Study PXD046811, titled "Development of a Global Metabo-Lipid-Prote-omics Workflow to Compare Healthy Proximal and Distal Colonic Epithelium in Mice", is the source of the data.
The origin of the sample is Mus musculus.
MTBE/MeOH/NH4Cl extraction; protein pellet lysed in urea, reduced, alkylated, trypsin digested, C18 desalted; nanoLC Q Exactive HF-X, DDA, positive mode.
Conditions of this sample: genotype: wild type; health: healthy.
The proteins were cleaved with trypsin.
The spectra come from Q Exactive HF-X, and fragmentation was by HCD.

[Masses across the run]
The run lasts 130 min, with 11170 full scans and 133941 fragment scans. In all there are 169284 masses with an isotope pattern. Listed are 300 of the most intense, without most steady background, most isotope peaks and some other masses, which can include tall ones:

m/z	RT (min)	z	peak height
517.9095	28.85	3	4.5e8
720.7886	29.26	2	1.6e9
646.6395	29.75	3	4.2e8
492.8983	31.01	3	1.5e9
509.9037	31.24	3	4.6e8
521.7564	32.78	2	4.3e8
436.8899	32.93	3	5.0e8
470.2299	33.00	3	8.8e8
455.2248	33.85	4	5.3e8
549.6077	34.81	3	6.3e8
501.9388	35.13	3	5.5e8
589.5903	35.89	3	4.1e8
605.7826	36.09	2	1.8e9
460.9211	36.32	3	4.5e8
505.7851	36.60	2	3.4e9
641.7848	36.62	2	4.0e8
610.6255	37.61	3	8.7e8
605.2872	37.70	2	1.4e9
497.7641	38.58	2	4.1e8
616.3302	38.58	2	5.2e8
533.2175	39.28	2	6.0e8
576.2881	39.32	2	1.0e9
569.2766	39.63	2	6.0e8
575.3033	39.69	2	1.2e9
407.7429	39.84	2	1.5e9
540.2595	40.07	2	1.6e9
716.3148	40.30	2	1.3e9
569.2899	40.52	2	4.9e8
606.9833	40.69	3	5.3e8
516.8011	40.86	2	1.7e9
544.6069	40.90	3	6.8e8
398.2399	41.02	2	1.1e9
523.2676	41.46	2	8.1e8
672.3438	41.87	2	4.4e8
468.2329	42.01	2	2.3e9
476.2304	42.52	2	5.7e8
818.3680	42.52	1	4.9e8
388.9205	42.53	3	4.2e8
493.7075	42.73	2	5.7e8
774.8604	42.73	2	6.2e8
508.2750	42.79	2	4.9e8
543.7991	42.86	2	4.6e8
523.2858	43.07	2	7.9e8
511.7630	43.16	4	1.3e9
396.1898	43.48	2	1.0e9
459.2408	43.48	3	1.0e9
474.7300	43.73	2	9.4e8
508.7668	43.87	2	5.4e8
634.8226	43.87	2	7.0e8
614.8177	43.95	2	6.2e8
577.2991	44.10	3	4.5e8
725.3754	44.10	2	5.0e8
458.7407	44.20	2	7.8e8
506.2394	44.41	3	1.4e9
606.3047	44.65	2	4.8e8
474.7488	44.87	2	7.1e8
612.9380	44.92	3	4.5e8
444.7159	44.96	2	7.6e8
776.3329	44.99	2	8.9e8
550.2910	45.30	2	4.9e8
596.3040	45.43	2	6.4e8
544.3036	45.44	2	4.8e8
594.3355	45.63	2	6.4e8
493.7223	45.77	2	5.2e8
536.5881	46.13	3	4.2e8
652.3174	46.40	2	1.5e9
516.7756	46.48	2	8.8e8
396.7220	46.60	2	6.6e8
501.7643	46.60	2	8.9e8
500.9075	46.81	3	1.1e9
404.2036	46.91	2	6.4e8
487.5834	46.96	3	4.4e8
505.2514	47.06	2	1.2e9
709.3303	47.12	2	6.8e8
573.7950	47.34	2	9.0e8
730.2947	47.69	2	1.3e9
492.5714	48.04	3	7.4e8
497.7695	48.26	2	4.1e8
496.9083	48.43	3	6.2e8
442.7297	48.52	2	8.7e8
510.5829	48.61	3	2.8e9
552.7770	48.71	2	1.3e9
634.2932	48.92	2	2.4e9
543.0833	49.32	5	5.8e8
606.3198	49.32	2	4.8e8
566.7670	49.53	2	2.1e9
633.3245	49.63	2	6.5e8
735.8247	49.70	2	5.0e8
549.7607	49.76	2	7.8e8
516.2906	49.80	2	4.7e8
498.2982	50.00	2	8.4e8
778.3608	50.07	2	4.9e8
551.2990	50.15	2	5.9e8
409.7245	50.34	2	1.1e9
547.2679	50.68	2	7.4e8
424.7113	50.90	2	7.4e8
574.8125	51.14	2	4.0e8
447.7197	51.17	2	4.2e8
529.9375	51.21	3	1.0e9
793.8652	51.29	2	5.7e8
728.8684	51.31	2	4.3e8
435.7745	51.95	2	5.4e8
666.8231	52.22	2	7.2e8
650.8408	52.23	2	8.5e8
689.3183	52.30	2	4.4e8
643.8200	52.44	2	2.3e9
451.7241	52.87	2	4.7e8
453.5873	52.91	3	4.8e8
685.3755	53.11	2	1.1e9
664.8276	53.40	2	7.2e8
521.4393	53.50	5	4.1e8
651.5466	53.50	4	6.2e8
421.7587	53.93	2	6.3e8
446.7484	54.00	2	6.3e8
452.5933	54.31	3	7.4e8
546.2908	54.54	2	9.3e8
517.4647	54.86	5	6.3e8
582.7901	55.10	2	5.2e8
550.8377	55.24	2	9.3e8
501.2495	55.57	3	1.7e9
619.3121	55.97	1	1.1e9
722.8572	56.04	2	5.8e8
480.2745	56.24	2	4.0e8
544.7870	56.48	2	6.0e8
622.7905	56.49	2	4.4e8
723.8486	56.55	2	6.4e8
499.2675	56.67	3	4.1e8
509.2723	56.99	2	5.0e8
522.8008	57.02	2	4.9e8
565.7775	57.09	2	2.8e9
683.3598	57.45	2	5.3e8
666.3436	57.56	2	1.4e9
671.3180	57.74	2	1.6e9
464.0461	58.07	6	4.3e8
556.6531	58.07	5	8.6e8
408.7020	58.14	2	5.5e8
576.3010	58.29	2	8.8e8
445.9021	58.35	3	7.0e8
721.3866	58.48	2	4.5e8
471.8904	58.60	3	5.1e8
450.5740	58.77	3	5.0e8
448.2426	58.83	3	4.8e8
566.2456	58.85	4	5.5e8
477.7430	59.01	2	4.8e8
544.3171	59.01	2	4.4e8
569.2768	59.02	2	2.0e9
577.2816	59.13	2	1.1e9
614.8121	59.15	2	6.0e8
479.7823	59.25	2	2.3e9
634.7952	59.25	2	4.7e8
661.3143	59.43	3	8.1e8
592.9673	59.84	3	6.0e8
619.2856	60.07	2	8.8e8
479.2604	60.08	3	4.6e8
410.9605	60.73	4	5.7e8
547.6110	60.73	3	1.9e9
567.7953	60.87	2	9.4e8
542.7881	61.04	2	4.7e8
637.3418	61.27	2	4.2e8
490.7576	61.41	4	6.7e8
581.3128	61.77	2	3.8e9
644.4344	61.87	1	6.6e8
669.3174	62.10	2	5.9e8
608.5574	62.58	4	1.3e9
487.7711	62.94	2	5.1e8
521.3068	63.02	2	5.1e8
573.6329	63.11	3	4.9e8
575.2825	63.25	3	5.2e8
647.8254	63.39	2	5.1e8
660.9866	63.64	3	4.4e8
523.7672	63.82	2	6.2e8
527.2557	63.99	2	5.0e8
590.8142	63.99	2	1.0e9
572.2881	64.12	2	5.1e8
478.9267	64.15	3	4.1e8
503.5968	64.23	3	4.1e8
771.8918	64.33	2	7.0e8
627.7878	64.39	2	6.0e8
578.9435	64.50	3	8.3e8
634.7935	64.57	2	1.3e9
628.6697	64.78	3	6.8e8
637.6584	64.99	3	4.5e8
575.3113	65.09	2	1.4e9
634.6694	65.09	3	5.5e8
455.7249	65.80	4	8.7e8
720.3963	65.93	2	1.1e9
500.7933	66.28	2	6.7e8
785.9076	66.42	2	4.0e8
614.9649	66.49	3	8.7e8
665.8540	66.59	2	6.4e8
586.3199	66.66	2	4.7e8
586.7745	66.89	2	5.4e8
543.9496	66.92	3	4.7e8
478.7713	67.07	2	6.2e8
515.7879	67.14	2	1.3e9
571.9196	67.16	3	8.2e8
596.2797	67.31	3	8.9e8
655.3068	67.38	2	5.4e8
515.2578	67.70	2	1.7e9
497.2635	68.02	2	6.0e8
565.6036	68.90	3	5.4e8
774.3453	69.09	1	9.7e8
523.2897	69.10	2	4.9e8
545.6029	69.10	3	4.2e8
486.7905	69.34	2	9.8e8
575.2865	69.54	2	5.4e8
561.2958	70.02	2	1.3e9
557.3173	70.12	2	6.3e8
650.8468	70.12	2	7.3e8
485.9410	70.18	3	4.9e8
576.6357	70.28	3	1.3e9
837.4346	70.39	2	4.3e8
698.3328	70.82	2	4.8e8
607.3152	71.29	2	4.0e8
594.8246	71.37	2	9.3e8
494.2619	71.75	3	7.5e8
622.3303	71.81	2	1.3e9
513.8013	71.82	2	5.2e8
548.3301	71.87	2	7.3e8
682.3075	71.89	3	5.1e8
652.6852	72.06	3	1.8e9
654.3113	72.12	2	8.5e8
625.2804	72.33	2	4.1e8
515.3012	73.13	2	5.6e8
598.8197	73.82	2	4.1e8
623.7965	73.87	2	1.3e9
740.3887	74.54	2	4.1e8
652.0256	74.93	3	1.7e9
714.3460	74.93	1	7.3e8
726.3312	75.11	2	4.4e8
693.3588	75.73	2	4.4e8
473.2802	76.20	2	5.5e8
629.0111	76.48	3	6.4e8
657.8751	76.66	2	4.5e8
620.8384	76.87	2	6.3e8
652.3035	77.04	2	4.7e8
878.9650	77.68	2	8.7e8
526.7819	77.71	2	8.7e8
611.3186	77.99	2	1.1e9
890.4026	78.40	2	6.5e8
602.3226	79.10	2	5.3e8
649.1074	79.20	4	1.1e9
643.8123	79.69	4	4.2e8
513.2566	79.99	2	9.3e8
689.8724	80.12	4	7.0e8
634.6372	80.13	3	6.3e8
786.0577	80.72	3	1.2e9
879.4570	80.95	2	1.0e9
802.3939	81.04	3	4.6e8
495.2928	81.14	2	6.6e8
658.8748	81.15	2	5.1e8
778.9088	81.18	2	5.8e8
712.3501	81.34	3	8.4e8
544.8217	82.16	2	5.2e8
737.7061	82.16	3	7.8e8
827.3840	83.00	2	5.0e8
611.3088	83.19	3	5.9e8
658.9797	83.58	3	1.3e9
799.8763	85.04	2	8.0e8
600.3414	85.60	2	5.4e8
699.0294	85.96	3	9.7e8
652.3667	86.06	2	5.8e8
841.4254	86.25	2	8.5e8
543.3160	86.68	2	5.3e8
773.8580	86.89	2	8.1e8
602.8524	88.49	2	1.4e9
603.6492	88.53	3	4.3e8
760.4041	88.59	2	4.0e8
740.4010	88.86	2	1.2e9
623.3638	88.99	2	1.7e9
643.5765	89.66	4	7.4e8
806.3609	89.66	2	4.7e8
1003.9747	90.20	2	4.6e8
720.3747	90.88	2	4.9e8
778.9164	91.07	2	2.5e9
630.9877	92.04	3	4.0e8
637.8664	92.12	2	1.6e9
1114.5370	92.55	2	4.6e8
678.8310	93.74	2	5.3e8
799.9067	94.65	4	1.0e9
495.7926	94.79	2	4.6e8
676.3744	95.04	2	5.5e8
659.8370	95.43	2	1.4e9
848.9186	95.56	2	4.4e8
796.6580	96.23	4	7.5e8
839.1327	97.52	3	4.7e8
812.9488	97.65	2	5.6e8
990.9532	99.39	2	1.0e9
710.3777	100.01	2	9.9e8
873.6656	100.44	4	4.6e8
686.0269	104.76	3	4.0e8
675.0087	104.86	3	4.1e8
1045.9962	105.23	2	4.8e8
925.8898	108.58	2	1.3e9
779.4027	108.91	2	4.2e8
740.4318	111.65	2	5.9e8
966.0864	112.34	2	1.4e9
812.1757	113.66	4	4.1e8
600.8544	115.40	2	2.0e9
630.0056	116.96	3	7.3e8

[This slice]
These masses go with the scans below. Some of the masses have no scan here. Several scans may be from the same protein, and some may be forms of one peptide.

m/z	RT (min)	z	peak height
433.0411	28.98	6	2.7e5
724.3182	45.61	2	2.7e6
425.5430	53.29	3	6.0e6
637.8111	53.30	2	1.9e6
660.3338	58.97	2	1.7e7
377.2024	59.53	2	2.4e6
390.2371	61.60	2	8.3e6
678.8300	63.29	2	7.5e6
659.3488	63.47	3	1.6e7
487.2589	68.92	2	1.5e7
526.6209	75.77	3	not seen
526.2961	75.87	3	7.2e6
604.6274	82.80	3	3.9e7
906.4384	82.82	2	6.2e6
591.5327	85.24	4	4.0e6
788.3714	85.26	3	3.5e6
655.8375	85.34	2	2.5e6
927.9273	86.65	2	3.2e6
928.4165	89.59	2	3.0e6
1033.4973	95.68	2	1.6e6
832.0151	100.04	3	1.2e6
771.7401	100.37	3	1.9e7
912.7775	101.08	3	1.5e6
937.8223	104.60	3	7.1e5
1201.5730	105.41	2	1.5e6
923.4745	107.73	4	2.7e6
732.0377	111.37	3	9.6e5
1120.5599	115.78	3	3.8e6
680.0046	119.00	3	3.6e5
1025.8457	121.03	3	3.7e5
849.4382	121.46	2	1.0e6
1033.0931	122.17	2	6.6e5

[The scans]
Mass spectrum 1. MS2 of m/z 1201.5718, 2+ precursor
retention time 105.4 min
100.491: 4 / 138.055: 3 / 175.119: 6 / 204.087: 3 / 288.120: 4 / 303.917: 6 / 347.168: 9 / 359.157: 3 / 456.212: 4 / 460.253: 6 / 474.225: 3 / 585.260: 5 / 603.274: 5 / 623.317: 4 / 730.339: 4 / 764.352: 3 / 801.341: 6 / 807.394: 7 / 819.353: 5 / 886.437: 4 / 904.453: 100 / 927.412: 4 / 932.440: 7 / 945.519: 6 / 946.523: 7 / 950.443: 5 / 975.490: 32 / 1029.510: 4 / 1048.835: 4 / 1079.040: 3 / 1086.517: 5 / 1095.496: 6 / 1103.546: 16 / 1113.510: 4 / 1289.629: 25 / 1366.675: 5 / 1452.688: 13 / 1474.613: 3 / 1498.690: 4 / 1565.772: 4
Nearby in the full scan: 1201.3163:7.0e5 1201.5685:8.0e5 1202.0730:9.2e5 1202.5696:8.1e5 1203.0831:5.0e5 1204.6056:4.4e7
Fragment annotation:
175.119	y_1
347.168	y_3
460.253	y_4
623.317	y_5
807.394	y_7
904.453	y_8
975.490	y_9
1103.546	y_10
1289.629	y_11
1452.688	y_12
1565.772	y_13
474.225	b_5
950.443	b_9
1113.510	b_10
1498.690	b_13
886.437	y_8-H2O
1086.517	y_10-NH3
456.212	b_5-H2O
603.274	b_6-H2O
819.353	b_8-H2O
932.440	b_9-H2O
1095.496	b_10-H2O
288.120	int(ADT)
First choice: SVADTFSELYWQAPPSYLGDR
How sure: 99%
Close rivals: none close
From: Laminin subunit alpha-5 (Lama5, Q61001)

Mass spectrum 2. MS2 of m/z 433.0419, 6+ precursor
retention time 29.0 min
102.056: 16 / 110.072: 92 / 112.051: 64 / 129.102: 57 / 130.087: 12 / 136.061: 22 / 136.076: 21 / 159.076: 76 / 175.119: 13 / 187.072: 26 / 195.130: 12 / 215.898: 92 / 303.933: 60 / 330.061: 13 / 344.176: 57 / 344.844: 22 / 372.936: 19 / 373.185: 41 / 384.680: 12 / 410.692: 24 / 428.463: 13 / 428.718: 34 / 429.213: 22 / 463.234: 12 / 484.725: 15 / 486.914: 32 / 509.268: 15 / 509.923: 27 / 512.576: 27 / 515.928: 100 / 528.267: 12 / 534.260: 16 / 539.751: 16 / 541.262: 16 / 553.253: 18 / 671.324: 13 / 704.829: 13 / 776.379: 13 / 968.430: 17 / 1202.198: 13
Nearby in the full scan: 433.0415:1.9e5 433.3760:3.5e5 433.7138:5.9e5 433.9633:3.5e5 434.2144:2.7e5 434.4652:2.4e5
Fragment annotation:
463.234	y_4
410.692	y_7(2+)
344.176	y_9(3+)
373.185	b_3
484.725	b_8(2+)
553.253	b_9(2+)
129.102	y_1-H2O
130.087	y_1-NH3
102.056	E immonium
110.072	H immonium
136.076	Y immonium
First choice: RESLSHEEHPHSHPLYGHGVC[Carbamidomethyl]K
How sure: 90%
Close rivals: none close
From: Forkhead box protein P1 (Foxp1, P58462)

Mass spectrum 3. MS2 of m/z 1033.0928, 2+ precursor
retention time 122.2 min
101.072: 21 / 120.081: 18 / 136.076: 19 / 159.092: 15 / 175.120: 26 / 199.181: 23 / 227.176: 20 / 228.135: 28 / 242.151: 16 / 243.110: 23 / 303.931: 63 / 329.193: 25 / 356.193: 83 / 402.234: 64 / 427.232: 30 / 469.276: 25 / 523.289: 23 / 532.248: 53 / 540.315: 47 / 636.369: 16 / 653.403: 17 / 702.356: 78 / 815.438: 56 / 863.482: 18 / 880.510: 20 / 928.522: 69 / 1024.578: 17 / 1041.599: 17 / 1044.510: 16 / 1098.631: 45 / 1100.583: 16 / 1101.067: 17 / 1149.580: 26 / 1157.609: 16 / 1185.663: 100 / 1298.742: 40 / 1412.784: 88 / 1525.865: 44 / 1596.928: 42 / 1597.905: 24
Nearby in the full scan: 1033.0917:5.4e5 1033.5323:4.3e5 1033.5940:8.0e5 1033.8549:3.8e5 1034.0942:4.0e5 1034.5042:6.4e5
Fragment annotation:
175.120	y_1
532.248	y_4
702.356	y_6
815.438	y_7
928.522	y_8
1041.599	y_9
1098.631	y_10
1185.663	y_11
1298.742	y_12
1412.784	y_13
1525.865	y_14
1596.928	y_15
228.135	b_2
356.193	b_3
469.276	b_4
540.315	b_5
653.403	b_6
1024.578	b_10
523.289	b_5-NH3
636.369	b_6-NH3
199.181	int(II-CO)
227.176	int(II)
242.151	int(QL)
243.110	int(NQ)
427.232	int(NQLA)
101.072	Q immonium
First choice: LNQLAINLSGIILGINQDR
How sure: 99%
Close rivals: none close
From: Laminin subunit alpha-5 (Lama5, Q61001)

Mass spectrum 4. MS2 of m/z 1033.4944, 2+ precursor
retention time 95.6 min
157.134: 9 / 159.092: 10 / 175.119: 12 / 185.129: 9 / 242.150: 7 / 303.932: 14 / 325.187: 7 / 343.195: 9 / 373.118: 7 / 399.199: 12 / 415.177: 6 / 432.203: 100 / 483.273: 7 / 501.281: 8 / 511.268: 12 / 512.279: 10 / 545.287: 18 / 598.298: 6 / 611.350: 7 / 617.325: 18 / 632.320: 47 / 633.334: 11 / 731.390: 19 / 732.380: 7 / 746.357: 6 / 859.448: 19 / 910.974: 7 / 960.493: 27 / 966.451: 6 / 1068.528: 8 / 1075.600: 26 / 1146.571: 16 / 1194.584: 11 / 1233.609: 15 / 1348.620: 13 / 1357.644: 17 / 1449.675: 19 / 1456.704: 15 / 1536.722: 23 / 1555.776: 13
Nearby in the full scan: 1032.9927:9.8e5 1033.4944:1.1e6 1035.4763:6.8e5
Fragment annotation:
175.119	y_1
432.203	y_3
545.287	y_4
632.320	y_5
731.390	y_6
859.448	y_7
960.493	y_8
1146.571	y_9
1233.609	y_10
1348.620	y_11
1449.675	y_12
1536.722	y_13
185.129	b_2
242.150	b_3
343.195	b_4
415.177	y_3-NH3
325.187	b_4-H2O
511.268	b_5-H2O
598.298	b_6-H2O
157.134	a_2
159.092	W immonium
First choice: ALGTWSTDSWTQVSLPC[Carbamidomethyl]R picked at isotope +1
How sure: 99%
Close rivals: none close
From: Apoptosis facilitator Bcl-2-like protein 14 (Bcl2l14, Q9CPT0)

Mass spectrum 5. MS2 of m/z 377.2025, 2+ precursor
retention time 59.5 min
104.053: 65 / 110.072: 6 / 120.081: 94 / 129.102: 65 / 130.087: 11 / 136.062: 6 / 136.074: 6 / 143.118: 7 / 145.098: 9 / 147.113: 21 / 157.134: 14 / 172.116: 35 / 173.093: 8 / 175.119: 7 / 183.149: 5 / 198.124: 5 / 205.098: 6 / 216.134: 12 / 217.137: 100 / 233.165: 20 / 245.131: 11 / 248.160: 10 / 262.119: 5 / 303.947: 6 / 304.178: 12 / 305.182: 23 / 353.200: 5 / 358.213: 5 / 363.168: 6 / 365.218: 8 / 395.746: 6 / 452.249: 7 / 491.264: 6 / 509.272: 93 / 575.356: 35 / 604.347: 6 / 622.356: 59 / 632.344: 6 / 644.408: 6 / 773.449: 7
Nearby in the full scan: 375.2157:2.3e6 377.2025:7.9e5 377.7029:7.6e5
Fragment annotation:
147.113	y_1
248.160	y_2
305.182	y_3
452.249	y_4
509.272	y_5
622.356	y_6
245.131	b_2
129.102	y_1-H2O
130.087	y_1-NH3
491.264	y_5-H2O
604.347	y_6-H2O
217.137	a_2
205.098	int(GF)
262.119	int(GFG)
363.168	int(GFGT)
104.053	M immonium
120.081	F immonium
First choice: MLGFGTK
How sure: 99%
Close rivals: none close
From: Apoptosis facilitator Bcl-2-like protein 14 (Bcl2l14, Q9CPT0)

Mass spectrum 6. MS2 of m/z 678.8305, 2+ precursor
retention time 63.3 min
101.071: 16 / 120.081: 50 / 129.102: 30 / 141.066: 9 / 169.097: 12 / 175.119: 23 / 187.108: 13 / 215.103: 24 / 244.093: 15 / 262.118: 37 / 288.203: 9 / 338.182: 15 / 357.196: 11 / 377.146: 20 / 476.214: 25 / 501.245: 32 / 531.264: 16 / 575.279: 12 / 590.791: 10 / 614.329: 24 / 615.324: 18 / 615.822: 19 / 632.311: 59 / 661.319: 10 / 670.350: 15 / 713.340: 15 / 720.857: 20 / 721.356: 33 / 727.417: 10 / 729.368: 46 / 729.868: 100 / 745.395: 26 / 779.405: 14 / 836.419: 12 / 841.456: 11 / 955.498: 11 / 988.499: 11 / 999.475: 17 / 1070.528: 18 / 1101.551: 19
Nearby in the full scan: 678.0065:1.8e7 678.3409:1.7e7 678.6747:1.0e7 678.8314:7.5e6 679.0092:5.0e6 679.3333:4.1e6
Fragment annotation:
175.119	y_1
338.182	y_2
501.245	y_3
614.329	y_4
727.417	y_5
841.456	y_6
955.498	y_7
1070.528	y_8
590.791	y_9-H2O(2+)
141.066	b_2-H2O
101.071	Q immonium
First choice: GTQDNNLLYYR
How sure: 99%
Close rivals: none close
From: Laminin subunit alpha-5 (Lama5, Q61001)

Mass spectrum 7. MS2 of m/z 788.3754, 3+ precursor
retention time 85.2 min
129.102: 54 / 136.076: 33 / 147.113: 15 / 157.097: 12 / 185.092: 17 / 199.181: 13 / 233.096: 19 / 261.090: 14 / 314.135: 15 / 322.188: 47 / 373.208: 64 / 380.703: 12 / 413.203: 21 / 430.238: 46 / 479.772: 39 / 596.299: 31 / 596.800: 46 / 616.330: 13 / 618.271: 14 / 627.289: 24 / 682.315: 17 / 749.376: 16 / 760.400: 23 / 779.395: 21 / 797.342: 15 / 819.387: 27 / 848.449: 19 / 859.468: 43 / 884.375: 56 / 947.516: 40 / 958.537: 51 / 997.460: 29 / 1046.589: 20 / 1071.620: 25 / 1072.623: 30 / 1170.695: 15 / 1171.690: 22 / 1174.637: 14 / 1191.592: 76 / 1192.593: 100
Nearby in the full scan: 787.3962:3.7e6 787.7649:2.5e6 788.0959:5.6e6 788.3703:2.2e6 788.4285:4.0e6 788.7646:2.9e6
Fragment annotation:
322.188	y_2
682.315	y_6
797.342	y_7
884.375	y_8
997.460	y_9
261.090	b_2
627.289	b_10(2+)
233.096	a_2
136.076	Y immonium
First choice: EMYKTDLEKDIISDTSGDFR
How sure: 90%
Close rivals: none close
From: Annexin A2 (Anxa2, P07356)

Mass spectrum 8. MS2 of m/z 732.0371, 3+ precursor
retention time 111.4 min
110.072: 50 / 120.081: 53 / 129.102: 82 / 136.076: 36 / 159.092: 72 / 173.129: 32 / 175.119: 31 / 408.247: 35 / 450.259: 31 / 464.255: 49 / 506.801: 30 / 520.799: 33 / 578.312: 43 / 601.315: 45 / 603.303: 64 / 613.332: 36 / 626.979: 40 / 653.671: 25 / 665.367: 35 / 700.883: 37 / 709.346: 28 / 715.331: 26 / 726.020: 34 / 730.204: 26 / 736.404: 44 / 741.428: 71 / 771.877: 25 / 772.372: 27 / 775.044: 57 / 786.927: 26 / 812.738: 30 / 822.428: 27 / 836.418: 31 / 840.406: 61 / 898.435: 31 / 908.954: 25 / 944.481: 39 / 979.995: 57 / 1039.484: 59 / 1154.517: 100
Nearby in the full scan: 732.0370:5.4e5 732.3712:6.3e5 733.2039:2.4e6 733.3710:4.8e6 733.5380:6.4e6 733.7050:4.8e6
Fragment annotation:
175.119	y_1
709.346	y_5
1039.484	y_8
1154.517	y_9
613.332	b_5
741.428	b_6
464.255	b_7(2+)
520.799	b_8(2+)
578.312	b_9(2+)
136.076	Y immonium
159.092	W immonium
First choice: RLDVEKWIDGC[Carbamidomethyl]LEELYR
How sure: 99%
Close rivals: none close
From: Protein phosphatase 1 regulatory subunit 14A (Ppp1r14a, Q91VC7)

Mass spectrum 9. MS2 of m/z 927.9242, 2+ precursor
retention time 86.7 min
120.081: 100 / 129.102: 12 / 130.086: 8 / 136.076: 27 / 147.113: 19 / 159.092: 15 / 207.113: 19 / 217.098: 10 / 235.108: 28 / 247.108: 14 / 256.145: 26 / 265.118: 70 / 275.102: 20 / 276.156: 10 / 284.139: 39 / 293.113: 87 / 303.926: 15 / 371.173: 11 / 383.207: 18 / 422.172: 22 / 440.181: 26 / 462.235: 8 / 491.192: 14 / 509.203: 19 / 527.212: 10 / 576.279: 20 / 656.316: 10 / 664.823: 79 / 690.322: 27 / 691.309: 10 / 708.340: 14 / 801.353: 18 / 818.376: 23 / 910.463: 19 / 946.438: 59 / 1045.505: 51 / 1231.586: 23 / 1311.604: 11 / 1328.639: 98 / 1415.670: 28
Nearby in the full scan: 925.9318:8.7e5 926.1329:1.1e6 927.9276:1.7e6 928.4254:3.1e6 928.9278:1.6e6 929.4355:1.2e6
Fragment annotation:
147.113	y_1
276.156	y_2
462.235	y_3
576.279	y_5
690.322	y_6
818.376	y_7
946.438	y_8
1045.505	y_9
1231.586	y_10
1328.639	y_11
664.823	y_11(2+)
1415.670	y_12
708.340	y_12(2+)
293.113	b_2
440.181	b_3
527.212	b_4
129.102	y_1-H2O
130.086	y_1-NH3
801.353	y_7-NH3
1311.604	y_11-NH3
656.316	y_11-NH3(2+)
275.102	b_2-H2O
422.172	b_3-H2O
509.203	b_4-H2O
265.118	a_2
207.113	int(FS-CO)
217.098	int(FS-H2O)
235.108	int(FS)
256.145	int(PW-CO)
284.139	int(PW)
371.173	int(SPW)
383.207	int(PWV)
120.081	F immonium
136.076	Y immonium
159.092	W immonium
First choice: EYFSPWVQQNGGWEK
How sure: 99%
Close rivals: none close
From: Apoptosis facilitator Bcl-2-like protein 14 (Bcl2l14, Q9CPT0)

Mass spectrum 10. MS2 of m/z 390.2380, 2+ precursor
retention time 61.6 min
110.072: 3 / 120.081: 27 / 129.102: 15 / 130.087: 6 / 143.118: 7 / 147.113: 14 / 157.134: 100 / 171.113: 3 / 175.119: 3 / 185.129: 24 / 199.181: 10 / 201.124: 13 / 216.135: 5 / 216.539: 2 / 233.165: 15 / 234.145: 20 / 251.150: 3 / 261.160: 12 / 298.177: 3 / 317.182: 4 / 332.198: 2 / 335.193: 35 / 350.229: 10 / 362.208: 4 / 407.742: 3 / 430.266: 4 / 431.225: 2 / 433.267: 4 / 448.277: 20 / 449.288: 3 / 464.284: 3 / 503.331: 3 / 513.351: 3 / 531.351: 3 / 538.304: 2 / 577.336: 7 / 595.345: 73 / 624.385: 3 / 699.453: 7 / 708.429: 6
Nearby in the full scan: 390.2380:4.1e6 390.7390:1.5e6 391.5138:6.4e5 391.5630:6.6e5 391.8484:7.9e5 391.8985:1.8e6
Fragment annotation:
147.113	y_1
234.145	y_2
335.193	y_3
448.277	y_4
595.345	y_5
298.177	y_5(2+)
708.429	y_6
185.129	b_2
332.198	b_3
129.102	y_1-H2O
130.087	y_1-NH3
216.135	y_2-H2O
317.182	y_3-H2O
430.266	y_4-H2O
577.336	y_5-H2O
157.134	a_2
233.165	int(LF-CO)
261.160	int(LF)
362.208	int(FLT)
120.081	F immonium
First choice: ALFLTSK
How sure: 99%
Close rivals: none close
From: Integrin alpha-5 (Itga5, P11688)

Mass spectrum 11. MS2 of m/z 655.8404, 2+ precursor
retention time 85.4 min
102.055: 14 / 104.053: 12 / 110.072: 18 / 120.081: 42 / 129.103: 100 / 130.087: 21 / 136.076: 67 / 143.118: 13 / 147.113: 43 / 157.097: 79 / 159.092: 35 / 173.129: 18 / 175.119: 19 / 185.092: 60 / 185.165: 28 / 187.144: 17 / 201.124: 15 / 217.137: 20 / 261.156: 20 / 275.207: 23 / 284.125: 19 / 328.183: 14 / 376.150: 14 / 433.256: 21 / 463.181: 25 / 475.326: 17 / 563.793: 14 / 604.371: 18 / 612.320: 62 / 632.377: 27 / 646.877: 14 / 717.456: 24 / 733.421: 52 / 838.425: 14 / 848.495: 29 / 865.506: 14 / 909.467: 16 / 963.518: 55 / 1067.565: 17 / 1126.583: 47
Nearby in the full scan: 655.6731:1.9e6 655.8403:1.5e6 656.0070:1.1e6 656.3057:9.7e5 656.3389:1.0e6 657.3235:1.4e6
Fragment annotation:
147.113	y_1
275.207	y_2
475.326	y_4
604.371	y_5
717.456	y_6
848.495	y_7
963.518	y_8
1126.583	y_9
563.793	y_9(2+)
612.320	y_10(2+)
185.092	b_2
463.181	b_4
129.103	y_1-H2O
130.087	y_1-NH3
157.097	a_2
173.129	int(SI-CO)
201.124	int(SI)
376.150	int(PYD)
102.055	E immonium
104.053	M immonium
136.076	Y immonium
First choice: SPYDMLESIKK
How sure: 99%
Close rivals: none close
From: Annexin A2 (Anxa2, P07356)

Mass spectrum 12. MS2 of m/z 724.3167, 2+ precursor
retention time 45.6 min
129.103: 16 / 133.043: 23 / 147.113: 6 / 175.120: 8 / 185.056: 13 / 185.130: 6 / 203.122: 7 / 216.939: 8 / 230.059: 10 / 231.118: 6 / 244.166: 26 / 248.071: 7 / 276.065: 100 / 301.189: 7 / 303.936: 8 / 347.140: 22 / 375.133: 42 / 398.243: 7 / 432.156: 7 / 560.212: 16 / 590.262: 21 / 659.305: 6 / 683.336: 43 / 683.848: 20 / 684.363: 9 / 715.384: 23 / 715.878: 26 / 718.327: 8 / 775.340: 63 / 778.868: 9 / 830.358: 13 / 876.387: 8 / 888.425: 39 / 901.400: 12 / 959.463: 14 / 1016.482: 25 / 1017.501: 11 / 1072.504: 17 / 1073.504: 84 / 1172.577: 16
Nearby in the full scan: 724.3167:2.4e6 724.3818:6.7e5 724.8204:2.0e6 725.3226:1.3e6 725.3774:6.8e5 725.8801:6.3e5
Fragment annotation:
147.113	y_1
244.166	y_2
590.262	y_5
718.327	y_6
775.340	y_7
888.425	y_8
959.463	y_9
1016.482	y_10
1073.504	y_11
1172.577	y_12
276.065	b_2
375.133	b_3
432.156	b_4
560.212	b_6
129.103	y_1-H2O
133.043	a_1
248.071	a_2
347.140	a_3
185.130	int(AL)
First choice: C[Carbamidomethyl]DVGGALGQGC[Carbamidomethyl]EPK
How sure: 99%
Close rivals: none close
From: Laminin subunit alpha-5 (Lama5, Q61001)

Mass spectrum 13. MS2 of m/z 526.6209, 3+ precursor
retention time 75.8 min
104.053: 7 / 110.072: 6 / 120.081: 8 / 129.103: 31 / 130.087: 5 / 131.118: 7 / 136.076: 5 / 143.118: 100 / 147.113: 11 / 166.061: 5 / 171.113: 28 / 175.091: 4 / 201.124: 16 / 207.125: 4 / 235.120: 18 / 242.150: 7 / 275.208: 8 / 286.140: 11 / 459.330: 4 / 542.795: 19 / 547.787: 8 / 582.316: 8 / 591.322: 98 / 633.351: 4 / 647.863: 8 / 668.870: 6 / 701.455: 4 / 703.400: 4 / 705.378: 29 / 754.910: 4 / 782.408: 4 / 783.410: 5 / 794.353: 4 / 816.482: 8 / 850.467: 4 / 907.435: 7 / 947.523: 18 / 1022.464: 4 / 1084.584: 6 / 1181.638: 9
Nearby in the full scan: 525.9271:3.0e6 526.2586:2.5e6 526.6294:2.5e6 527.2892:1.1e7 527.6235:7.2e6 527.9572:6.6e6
Fragment annotation:
147.113	y_1
633.351	y_10(2+)
668.870	y_11(2+)
242.150	b_2
129.103	y_1-H2O
130.087	y_1-NH3
120.081	F immonium
First choice: LQAPEEKLDFLFK
How sure: 15%
Close rivals: LQAAGIQ[Deamidated]LHNVWAR 15%; LQAAGIQLHN[Deamidated]VWAR 5%

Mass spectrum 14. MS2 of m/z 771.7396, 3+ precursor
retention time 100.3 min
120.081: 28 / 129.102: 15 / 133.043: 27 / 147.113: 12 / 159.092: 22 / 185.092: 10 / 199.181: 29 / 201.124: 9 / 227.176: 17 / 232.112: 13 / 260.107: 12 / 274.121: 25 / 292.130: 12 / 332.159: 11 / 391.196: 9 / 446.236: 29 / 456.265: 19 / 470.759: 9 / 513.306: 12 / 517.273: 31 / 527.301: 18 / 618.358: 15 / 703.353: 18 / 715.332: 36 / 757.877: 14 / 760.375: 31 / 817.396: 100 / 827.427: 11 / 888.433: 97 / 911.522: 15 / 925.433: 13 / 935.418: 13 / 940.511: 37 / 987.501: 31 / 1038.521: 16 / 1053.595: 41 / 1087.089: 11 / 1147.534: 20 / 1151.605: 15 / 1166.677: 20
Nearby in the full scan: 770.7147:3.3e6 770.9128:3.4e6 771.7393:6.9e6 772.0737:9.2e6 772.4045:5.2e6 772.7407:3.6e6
Fragment annotation:
147.113	y_1
446.236	y_5
517.273	y_6
703.353	y_7
760.375	y_8
817.396	y_9
888.433	y_10
987.501	y_11
1147.534	y_12
227.176	b_2
940.511	b_9
470.759	b_9(2+)
1053.595	b_10
527.301	b_10(2+)
1166.677	b_11
129.102	y_1-H2O
201.124	y_2-NH3
199.181	a_2
232.112	int(C[Carbamidomethyl]V-CO)
260.107	int(C[Carbamidomethyl]V)
274.121	int(LC[Carbamidomethyl])
133.043	C(cam) immonium
159.092	W immonium
First choice: LLGDQKVDAILC[Carbamidomethyl]VAGGWAGGNAK
How sure: 99%
Close rivals: none close
From: Dihydropteridine reductase (Qdpr, Q8BVI4)

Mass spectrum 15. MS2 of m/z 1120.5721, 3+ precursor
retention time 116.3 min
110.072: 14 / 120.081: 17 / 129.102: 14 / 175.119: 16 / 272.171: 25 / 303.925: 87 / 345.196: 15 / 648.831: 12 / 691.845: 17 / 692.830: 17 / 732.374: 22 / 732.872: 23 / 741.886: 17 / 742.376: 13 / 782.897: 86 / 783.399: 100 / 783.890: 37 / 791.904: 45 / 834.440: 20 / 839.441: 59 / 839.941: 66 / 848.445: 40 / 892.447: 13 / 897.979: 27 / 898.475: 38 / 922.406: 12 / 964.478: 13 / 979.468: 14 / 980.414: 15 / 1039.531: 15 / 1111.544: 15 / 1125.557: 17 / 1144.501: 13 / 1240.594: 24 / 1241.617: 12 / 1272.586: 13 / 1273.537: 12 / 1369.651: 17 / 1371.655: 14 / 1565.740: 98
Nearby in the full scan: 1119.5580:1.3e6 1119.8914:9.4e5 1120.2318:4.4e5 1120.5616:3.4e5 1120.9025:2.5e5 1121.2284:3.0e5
Fragment annotation:
175.119	y_1
272.171	y_2
964.478	y_8
1111.544	y_9
1240.594	y_10
1565.740	y_13
691.845	b_12(2+)
791.904	b_14(2+)
848.445	b_15(2+)
897.979	b_16(2+)
732.374	b_13-H2O(2+)
732.872	b_13-NH3(2+)
782.897	b_14-H2O(2+)
839.441	b_15-H2O(2+)
839.941	b_15-NH3(2+)
110.072	H immonium
120.081	F immonium
783.399	b_14-H2O(2+) iso1
898.475	b_16(2+) iso1
First choice: LTAEQAHFFLHSVTLVPVEEFSTEFVEPR
How sure: 90%
Close rivals: none close
From: Laminin subunit alpha-5 (Lama5, Q61001)

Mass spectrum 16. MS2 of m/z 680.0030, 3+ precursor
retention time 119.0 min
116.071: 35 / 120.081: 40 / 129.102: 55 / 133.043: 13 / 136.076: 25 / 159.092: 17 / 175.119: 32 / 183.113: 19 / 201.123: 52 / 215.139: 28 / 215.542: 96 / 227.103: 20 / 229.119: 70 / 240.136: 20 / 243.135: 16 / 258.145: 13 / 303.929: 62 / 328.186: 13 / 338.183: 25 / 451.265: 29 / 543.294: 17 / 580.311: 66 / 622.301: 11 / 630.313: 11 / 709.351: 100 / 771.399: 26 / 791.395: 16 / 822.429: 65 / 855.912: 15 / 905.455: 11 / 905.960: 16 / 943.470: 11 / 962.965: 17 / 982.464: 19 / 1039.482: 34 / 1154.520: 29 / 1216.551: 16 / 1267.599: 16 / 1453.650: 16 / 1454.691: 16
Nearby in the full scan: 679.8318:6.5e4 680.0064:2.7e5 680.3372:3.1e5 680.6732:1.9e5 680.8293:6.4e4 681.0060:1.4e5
Relative to scan 8, the neutral mass is about 156.10 Da lighter. Recurring here: that scan's y_1, y_5, y_8 and y_9.
Fragment annotation:
175.119	y_1
338.183	y_2
451.265	y_3
580.311	y_4
709.351	y_5
822.429	y_6
982.464	y_7
1039.482	y_8
1154.520	y_9
1267.599	y_10
1453.650	y_11
791.395	y_12(2+)
855.912	y_13(2+)
905.455	y_14(2+)
962.965	y_15(2+)
229.119	b_2
328.186	b_3
771.399	b_6
1216.551	b_10
201.123	a_2
215.139	int(LE-CO)
240.136	int(EK-H2O)
243.135	int(LE)
258.145	int(EK)
543.294	int(VEKW)
133.043	C(cam) immonium
136.076	Y immonium
159.092	W immonium
905.960	y_14(2+) iso1
First choice: LDVEKWIDGC[Carbamidomethyl]LEELYR
How sure: 99%
Close rivals: none close
From: Protein phosphatase 1 regulatory subunit 14A (Ppp1r14a, Q91VC7)

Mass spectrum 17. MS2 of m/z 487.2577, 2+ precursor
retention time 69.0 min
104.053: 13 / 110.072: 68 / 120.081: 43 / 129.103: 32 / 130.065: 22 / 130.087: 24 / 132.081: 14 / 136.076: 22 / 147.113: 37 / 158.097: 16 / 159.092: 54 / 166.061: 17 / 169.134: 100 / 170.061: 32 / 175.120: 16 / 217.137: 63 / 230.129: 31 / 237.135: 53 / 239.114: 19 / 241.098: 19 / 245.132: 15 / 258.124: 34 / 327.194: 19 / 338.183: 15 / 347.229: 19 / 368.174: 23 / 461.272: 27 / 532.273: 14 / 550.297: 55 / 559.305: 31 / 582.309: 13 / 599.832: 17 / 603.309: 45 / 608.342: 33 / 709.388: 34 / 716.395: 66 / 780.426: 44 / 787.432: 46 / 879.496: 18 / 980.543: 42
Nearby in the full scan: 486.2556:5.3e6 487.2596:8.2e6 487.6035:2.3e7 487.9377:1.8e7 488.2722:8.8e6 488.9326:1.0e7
Fragment annotation:
175.120	y_1
532.273	y_4
603.309	y_5
716.395	y_6
787.432	y_7
258.124	b_2
230.129	a_2
159.092	W immonium
First choice: WALAEVER
How sure: 99%
Close rivals: none close
From: Laminin subunit alpha-5 (Lama5, Q61001)

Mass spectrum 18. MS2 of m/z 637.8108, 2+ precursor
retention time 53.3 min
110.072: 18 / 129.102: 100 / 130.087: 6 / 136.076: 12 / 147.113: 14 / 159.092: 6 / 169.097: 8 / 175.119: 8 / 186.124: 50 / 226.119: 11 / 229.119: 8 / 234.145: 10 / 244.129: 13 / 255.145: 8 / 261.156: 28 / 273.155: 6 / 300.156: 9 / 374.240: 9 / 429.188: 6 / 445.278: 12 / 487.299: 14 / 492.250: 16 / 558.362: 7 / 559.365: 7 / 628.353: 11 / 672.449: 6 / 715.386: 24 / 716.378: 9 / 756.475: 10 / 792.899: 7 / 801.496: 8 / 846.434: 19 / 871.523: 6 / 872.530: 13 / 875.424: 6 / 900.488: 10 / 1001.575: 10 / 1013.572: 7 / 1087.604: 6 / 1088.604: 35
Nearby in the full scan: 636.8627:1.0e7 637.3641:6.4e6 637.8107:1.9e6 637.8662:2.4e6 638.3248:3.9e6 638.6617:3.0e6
Fragment annotation:
175.119	y_1
715.386	y_6
846.434	y_7
492.250	y_8(2+)
429.188	b_4
255.145	y_2-NH3
110.072	H immonium
136.076	Y immonium
First choice: GYAHMMAIQPR
How sure: 90%
Close rivals: none close
From: Laminin subunit alpha-5 (Lama5, Q61001)
Likely also present: GKSEAEILAINK, charge 2, m/z 636.86; its peaks: y_1 147.113, b_2 186.124, y_2 261.156, b_3 273.155, y_3 374.240, y_4 445.278, y_5 558.362, y_8 871.523, y_10 1087.604

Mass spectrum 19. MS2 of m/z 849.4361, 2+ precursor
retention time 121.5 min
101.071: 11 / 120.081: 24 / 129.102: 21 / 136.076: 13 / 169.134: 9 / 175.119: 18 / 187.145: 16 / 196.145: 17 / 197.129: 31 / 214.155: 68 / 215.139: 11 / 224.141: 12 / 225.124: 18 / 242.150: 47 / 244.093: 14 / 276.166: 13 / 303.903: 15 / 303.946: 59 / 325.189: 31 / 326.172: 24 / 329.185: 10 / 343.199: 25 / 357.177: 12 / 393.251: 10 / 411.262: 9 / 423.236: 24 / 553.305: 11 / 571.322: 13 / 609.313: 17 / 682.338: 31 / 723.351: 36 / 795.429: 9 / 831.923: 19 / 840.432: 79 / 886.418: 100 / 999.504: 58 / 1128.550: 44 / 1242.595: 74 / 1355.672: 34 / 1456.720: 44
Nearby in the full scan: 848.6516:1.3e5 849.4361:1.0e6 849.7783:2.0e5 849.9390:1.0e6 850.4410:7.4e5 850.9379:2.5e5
Fragment annotation:
175.119	y_1
276.166	y_2
423.236	y_3
609.313	y_4
723.351	y_5
886.418	y_6
999.504	y_7
1128.550	y_8
1242.595	y_9
1355.672	y_10
1456.720	y_11
242.150	b_2
343.199	b_3
224.141	b_2-H2O
225.124	b_2-NH3
325.189	b_3-H2O
326.172	b_3-NH3
553.305	b_5-NH3
682.338	b_6-NH3
795.429	b_7-NH3
101.071	a_1
214.155	a_2
840.432	parent-H2O(2+)
187.145	int(LT-CO)
197.129	int(LT-H2O)
215.139	int(LT)
244.093	int(NE)
357.177	int(LNE)
120.081	F immonium
136.076	Y immonium
First choice: QLTLNEIYNWFTR
How sure: 99%
Close rivals: none close
From: Forkhead box protein P1 (Foxp1, P58462) (or a close relative)

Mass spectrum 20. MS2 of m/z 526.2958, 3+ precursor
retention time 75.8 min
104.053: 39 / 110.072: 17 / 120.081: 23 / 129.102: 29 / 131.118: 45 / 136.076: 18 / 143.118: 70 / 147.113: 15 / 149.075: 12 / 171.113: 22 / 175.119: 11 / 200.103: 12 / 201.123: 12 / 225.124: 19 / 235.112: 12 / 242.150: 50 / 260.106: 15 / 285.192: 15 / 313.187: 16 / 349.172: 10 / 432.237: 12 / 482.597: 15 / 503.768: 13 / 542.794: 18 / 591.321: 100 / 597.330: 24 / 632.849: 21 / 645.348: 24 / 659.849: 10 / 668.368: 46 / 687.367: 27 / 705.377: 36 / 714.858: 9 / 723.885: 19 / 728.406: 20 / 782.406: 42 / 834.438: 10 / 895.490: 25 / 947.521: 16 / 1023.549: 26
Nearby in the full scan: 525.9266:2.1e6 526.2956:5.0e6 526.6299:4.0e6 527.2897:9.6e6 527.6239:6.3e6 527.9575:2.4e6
Fragment annotation:
175.119	y_1
432.237	y_3
645.348	y_5
782.406	y_6
895.490	y_7
1023.549	y_8
597.330	y_10(2+)
632.849	y_11(2+)
668.368	y_12(2+)
242.150	b_2
313.187	b_3
503.768	y_8-NH3(2+)
659.849	y_12-NH3(2+)
723.885	y_13-NH3(2+)
225.124	b_2-NH3
285.192	a_3
143.118	int(GI-CO)
171.113	int(GI)
200.103	int(QA)
110.072	H immonium
First choice: LQAAGIQLHNVWAR
How sure: 99%
Close rivals: none close
From: Laminin subunit alpha-5 (Lama5, Q61001)

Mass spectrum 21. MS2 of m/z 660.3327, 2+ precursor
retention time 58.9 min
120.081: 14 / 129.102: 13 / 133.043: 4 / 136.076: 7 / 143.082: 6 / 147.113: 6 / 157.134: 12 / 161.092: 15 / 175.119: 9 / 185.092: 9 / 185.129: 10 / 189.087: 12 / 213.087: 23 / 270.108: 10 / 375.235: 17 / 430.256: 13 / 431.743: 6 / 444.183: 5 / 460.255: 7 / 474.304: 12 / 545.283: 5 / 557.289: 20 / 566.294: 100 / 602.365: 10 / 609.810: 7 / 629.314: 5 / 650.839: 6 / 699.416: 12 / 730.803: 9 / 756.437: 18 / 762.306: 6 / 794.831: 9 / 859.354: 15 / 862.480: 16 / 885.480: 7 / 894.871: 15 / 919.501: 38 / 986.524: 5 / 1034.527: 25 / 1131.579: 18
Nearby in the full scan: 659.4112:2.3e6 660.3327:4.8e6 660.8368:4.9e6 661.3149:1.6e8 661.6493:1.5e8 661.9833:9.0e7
Fragment annotation:
175.119	y_1
375.235	y_3
474.304	y_4
602.365	y_5
862.480	y_7
431.743	y_7(2+)
919.501	y_8
460.255	y_8(2+)
1034.527	y_9
1131.579	y_10
566.294	y_10(2+)
609.810	y_11(2+)
189.087	b_2
557.289	y_10-H2O(2+)
161.092	a_2
185.092	int(SP)
213.087	int(PD)
270.108	int(PDG)
136.076	Y immonium
First choice: TSPDGPYQVSLR
How sure: 99%
Close rivals: none close
From: Laminin subunit alpha-5 (Lama5, Q61001)
Likely also present: AADKDTC[Carbamidomethyl]FSTEGPNLVTR, charge 3, m/z 661.31; its peaks: b_2 143.082, y_6 699.416, y_7 756.437, b_7 762.306, y_8 885.480, y_9 986.524

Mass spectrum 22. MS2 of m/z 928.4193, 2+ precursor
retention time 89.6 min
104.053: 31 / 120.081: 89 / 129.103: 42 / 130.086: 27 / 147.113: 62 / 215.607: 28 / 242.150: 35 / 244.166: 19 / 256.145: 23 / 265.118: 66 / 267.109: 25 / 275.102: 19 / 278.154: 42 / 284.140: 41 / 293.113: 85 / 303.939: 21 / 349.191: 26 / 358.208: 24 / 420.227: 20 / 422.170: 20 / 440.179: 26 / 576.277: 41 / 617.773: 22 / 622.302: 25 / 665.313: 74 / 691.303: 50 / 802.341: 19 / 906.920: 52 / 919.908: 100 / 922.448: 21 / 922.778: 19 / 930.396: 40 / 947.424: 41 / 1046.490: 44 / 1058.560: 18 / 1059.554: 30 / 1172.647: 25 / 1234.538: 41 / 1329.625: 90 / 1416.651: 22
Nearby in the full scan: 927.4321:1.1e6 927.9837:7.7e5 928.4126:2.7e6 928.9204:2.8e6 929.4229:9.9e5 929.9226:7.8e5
Against scan 9, this peptide measures about 0.99 Da heavier. Shared peaks include scan 9's b_2, b_3, y_1 and y_5. Moved by the same mass, divided by the ion's charge: that scan's y_6 to 691.303, y_8 to 947.424, y_9 to 1046.490, y_11 to 1329.625, y_11(2+) to 665.313.
Fragment annotation:
147.113	y_1
576.277	y_5
691.303	y_6
947.424	y_8
1046.490	y_9
1329.625	y_11
665.313	y_11(2+)
1416.651	y_12
293.113	b_2
440.179	b_3
129.103	y_1-H2O
130.086	y_1-NH3
802.341	y_7-NH3
930.396	y_8-NH3
275.102	b_2-H2O
422.170	b_3-H2O
265.118	a_2
919.908	parent-NH3(2+)
256.145	int(PW-CO)
284.140	int(PW)
120.081	F immonium
First choice: EYFSPWVQQN[Deamidated]GGWEK
How sure: 99%
Close rivals: none close
From: Apoptosis facilitator Bcl-2-like protein 14 (Bcl2l14, Q9CPT0)

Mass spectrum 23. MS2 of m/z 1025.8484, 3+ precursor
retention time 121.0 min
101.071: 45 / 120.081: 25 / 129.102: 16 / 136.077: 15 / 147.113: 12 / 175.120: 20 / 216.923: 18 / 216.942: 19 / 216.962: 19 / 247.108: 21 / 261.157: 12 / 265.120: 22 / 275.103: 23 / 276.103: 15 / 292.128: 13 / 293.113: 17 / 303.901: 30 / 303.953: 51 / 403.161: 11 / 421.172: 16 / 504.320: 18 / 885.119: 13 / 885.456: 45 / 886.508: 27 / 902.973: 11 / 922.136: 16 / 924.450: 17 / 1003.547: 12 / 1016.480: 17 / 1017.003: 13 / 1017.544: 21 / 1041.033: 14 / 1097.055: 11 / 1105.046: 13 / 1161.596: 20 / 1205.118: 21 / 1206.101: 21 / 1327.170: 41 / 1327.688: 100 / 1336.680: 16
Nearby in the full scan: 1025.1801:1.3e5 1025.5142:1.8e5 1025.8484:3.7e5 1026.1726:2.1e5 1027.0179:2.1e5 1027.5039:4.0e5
Fragment annotation:
175.120	y_1
886.508	y_7
1017.544	y_8
1041.033	y_17(2+)
1105.046	y_18(2+)
1161.596	y_19(2+)
1205.118	y_20(2+)
1327.170	y_22(2+)
885.119	y_22(3+)
293.113	b_2
421.172	b_3
275.103	b_2-H2O
403.161	b_3-H2O
265.120	a_2
101.071	Q immonium
120.081	F immonium
136.077	Y immonium
885.456	y_22(3+) iso1
First choice: EYQPFSLQC[Carbamidomethyl]EAVYEALKMPYQILPR picked at isotope +2
How sure: 90%
Close rivals: none close
From: Integrin alpha-5 (Itga5, P11688)

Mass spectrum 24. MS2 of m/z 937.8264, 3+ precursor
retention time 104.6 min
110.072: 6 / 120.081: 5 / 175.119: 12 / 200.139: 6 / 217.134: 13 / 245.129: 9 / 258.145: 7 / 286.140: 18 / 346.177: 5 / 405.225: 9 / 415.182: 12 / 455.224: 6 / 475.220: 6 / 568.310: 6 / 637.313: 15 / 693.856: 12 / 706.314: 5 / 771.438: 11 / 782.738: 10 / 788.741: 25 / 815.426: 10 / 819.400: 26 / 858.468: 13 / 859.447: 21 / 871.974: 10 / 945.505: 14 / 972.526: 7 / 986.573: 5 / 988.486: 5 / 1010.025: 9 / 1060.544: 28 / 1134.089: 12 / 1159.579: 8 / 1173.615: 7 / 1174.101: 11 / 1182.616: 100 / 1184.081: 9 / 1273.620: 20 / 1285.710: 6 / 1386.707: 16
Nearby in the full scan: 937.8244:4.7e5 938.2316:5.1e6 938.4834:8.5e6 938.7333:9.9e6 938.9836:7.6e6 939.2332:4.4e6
Fragment annotation:
175.119	y_1
858.468	y_7
286.140	b_3
258.145	a_3
120.081	F immonium
First choice: TPSQVEPLNTEIMRLFPQAARQER
How sure: 30%
Close rivals: YAFLLHGYQPVHPSFPVEVLIN[Deamidated]GGR 10%
Different peptides fit this precursor.

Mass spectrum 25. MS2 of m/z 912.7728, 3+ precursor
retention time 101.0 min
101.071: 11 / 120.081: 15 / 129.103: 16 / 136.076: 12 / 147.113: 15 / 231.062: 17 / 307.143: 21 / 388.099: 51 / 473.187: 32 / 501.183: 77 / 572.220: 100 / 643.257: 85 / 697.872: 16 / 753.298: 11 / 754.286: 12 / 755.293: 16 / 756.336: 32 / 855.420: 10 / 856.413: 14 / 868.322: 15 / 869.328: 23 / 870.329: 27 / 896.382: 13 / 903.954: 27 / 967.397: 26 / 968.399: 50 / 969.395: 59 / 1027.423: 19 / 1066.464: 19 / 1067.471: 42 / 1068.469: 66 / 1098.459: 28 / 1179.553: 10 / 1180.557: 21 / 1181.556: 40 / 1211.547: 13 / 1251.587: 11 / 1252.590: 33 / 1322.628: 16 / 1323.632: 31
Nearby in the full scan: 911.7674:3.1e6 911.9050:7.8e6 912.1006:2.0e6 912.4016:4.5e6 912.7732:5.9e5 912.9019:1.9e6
Fragment annotation:
147.113	y_1
896.382	y_8
1027.423	y_9
1098.459	y_10
1211.547	y_11
697.872	b_13(2+)
129.103	y_1-H2O
101.071	Q immonium
First choice: KNQLAAQIQEAQAMLAMDTSETSEK
How sure: 90%
Close rivals: none close
From: Laminin subunit alpha-5 (Lama5, Q61001)

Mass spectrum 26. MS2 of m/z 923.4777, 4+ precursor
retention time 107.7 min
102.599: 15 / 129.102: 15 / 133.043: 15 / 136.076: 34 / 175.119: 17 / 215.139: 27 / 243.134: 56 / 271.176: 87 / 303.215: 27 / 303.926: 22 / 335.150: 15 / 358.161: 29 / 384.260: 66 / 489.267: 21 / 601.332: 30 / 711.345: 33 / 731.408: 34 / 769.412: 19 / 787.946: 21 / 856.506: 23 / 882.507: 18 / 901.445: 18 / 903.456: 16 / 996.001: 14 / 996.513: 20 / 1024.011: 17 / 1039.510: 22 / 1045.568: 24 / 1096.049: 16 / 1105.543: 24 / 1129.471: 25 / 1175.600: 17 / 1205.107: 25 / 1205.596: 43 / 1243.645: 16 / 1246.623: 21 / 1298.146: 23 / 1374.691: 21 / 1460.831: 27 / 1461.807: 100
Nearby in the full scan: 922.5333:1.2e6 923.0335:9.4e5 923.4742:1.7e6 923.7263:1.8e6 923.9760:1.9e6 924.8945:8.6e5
Fragment annotation:
175.119	y_1
601.332	y_5
903.456	y_15(2+)
996.001	y_17(2+)
1039.510	y_18(2+)
1096.049	y_19(2+)
1243.645	y_22(2+)
769.412	b_7
882.507	b_8
1045.568	b_9
1205.596	b_10
133.043	C(cam) immonium
136.076	Y immonium
First choice: KGQELVNIYC[Carbamidomethyl]PVVISNAGMFNTYQHLLPETVR
How sure: 90%
Close rivals: none close
From: All-trans-retinol 13,14-reductase (Retsat, Q64FW2)

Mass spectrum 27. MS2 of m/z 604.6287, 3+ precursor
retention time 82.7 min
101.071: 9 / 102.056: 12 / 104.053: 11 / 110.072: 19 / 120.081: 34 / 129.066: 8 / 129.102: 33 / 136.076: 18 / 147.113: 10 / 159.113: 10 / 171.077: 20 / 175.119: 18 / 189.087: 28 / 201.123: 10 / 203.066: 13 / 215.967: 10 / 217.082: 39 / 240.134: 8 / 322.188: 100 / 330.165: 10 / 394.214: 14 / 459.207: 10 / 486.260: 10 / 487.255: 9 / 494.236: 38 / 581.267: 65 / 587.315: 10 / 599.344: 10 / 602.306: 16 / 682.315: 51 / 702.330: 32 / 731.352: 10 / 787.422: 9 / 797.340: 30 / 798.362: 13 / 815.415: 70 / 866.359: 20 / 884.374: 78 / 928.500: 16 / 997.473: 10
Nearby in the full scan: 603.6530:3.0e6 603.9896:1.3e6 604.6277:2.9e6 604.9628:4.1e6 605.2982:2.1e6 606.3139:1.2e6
Compared with scan 7, this peptide measures about 551.24 Da lighter. Recurring here: that scan's y_2, y_6, y_7 and y_8.
Fragment annotation:
175.119	y_1
322.188	y_2
494.236	y_4
581.267	y_5
682.315	y_6
797.340	y_7
884.374	y_8
217.082	b_2
330.165	b_3
459.207	b_4
702.330	b_6
815.415	b_7
928.500	b_8
866.359	y_8-H2O
189.087	a_2
787.422	a_7
201.123	int(IS)
203.066	int(SD)
102.056	E immonium
120.081	F immonium
First choice: TDLEKDIISDTSGDFR
How sure: 99%
Close rivals: none close
From: Annexin A2 (Anxa2, P07356)

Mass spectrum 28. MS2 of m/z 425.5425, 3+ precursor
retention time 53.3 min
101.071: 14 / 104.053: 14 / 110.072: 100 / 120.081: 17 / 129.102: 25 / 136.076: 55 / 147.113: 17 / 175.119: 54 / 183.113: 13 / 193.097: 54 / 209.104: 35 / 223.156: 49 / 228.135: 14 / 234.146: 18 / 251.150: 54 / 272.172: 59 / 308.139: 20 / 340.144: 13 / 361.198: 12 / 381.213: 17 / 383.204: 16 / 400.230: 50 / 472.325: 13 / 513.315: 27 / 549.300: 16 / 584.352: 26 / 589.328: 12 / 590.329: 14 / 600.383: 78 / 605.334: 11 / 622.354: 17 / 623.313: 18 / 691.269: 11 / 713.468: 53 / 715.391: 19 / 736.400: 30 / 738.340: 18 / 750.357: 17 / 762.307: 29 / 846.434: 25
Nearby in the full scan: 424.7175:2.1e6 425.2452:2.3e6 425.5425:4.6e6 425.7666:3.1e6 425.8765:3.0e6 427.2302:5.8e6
The same neutral mass as scan 18, at another charge and at about the same time. Recurring here: that scan's y_1, y_6 and y_7.
Fragment annotation:
175.119	y_1
272.172	y_2
400.230	y_3
513.315	y_4
584.352	y_5
715.391	y_6
846.434	y_7
691.269	b_6
762.307	b_7
383.204	y_3-NH3
193.097	a_2
209.104	int(AH)
340.144	int(AHM)
101.071	Q immonium
104.053	M immonium
110.072	H immonium
136.076	Y immonium
First choice: GYAHMMAIQPR
How sure: 99%
Close rivals: none close
From: Laminin subunit alpha-5 (Lama5, Q61001)

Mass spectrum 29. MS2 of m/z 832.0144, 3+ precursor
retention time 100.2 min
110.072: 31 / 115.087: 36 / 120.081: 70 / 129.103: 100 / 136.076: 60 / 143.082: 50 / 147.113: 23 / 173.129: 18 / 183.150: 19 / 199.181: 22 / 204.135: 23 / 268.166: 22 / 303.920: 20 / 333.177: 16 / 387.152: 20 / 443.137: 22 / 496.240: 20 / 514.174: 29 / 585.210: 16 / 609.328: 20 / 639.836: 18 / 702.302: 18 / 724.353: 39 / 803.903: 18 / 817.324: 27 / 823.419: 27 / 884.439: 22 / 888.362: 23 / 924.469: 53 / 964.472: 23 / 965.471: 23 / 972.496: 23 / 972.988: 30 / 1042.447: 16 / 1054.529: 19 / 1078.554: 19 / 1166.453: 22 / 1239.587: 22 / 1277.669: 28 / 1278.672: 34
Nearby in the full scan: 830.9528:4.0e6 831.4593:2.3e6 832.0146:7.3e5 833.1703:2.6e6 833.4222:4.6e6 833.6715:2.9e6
Fragment annotation:
702.302	y_5
817.324	y_6
888.362	y_7
1166.453	y_9
120.081	F immonium
136.076	Y immonium
First choice: TC[Carbamidomethyl]AAC[Carbamidomethyl]KDGFFGLDYADYFGC[Carbamidomethyl]R
How sure: 60%
Close rivals: none close
From: Laminin subunit alpha-5 (Lama5, Q61001), if the peptide is right
Likely also present: AAEDYGVIKTDMFQTVDLYEGK, charge 3, m/z 831.73; its peaks: b_2 143.082, y_1 147.113, y_2 204.135, y_3 333.177, b_4 387.152, y_4 496.240, y_5 609.328, y_6 724.353, y_7 823.419, y_8 924.469

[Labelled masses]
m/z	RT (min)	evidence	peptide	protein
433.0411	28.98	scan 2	RESLSHEEHPHSHPLYGHGVC[Carbamidomethyl]K	Foxp1
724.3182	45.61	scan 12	C[Carbamidomethyl]DVGGALGQGC[Carbamidomethyl]EPK	Lama5
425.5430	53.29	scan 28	GYAHMMAIQPR	Lama5
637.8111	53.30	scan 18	GYAHMMAIQPR	Lama5
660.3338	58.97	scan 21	TSPDGPYQVSLR	Lama5
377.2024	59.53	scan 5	MLGFGTK	Bcl2l14
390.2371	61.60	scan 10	ALFLTSK	Itga5
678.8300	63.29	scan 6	GTQDNNLLYYR	Lama5
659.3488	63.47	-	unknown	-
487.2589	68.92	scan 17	WALAEVER	Lama5
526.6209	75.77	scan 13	LQAPEEKLDFLFK (only a guess)	-
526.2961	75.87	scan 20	LQAAGIQLHNVWAR	Lama5
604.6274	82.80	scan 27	TDLEKDIISDTSGDFR	Anxa2
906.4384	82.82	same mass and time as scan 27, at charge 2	TDLEKDIISDTSGDFR	Anxa2
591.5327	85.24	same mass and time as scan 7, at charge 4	EMYKTDLEKDIISDTSGDFR	Anxa2
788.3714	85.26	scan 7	EMYKTDLEKDIISDTSGDFR	Anxa2
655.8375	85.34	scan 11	SPYDMLESIKK	Anxa2
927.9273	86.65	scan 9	EYFSPWVQQNGGWEK	Bcl2l14
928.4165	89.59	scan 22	EYFSPWVQQN[Deamidated]GGWEK	Bcl2l14
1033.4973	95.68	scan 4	ALGTWSTDSWTQVSLPC[Carbamidomethyl]R picked at isotope +1	Bcl2l14
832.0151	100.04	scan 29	TC[Carbamidomethyl]AAC[Carbamidomethyl]KDGFFGLDYADYFGC[Carbamidomethyl]R (uncertain)	Lama5, if the peptide is right
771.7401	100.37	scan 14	LLGDQKVDAILC[Carbamidomethyl]VAGGWAGGNAK	Qdpr
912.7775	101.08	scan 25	KNQLAAQIQEAQAMLAMDTSETSEK	Lama5
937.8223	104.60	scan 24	TPSQVEPLNTEIMRLFPQAARQER (only a guess)	-
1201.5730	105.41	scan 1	SVADTFSELYWQAPPSYLGDR	Lama5
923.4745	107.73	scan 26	KGQELVNIYC[Carbamidomethyl]PVVISNAGMFNTYQHLLPETVR	Retsat
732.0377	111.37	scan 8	RLDVEKWIDGC[Carbamidomethyl]LEELYR	Ppp1r14a
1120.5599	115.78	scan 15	LTAEQAHFFLHSVTLVPVEEFSTEFVEPR	Lama5
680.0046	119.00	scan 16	LDVEKWIDGC[Carbamidomethyl]LEELYR	Ppp1r14a
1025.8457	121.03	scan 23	EYQPFSLQC[Carbamidomethyl]EAVYEALKMPYQILPR picked at isotope +2	Itga5
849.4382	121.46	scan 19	QLTLNEIYNWFTR	Foxp1 (or a close relative)
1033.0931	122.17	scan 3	LNQLAINLSGIILGINQDR	Lama5

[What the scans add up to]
- Scans 1, 3, 6, 12, 15, 17, 18, 20, 21, 25 and 28: 10 peptides of Laminin subunit alpha-5 (Lama5, Q61001). These scans cover residues 836-849, 910-920, 1180-1208, 1685-1705, 2316-2323, 2497-2515, 2592-2630 and 3159-3181 of its 3718 residues. Scan 29 may belong here too.
- Scans 2 and 19: 2 peptides of Forkhead box protein P1 (Foxp1, P58462). These scans cover residues 316-337 and 513-525 of its 705 residues. 1 of the peptides could also come from a close relative.
- Scans 4, 5, 9 and 22: 3 peptides of Apoptosis facilitator Bcl-2-like protein 14 (Bcl2l14, Q9CPT0). These scans cover residues 57-74, 294-300 and 304-318 of its 328 residues.
- Scans 7, 11 and 27: 3 peptides of Annexin A2 (Anxa2, P07356). These scans cover residues 149-168 and 236-246 of its 339 residues.
- Scans 8 and 16: 2 peptides of Protein phosphatase 1 regulatory subunit 14A (Ppp1r14a, Q91VC7). These scans cover residues 49-65 of its 147 residues.
- Scans 10 and 23: 2 peptides of Integrin alpha-5 (Itga5, P11688). These scans cover residues 563-569 and 953-977 of its 1053 residues.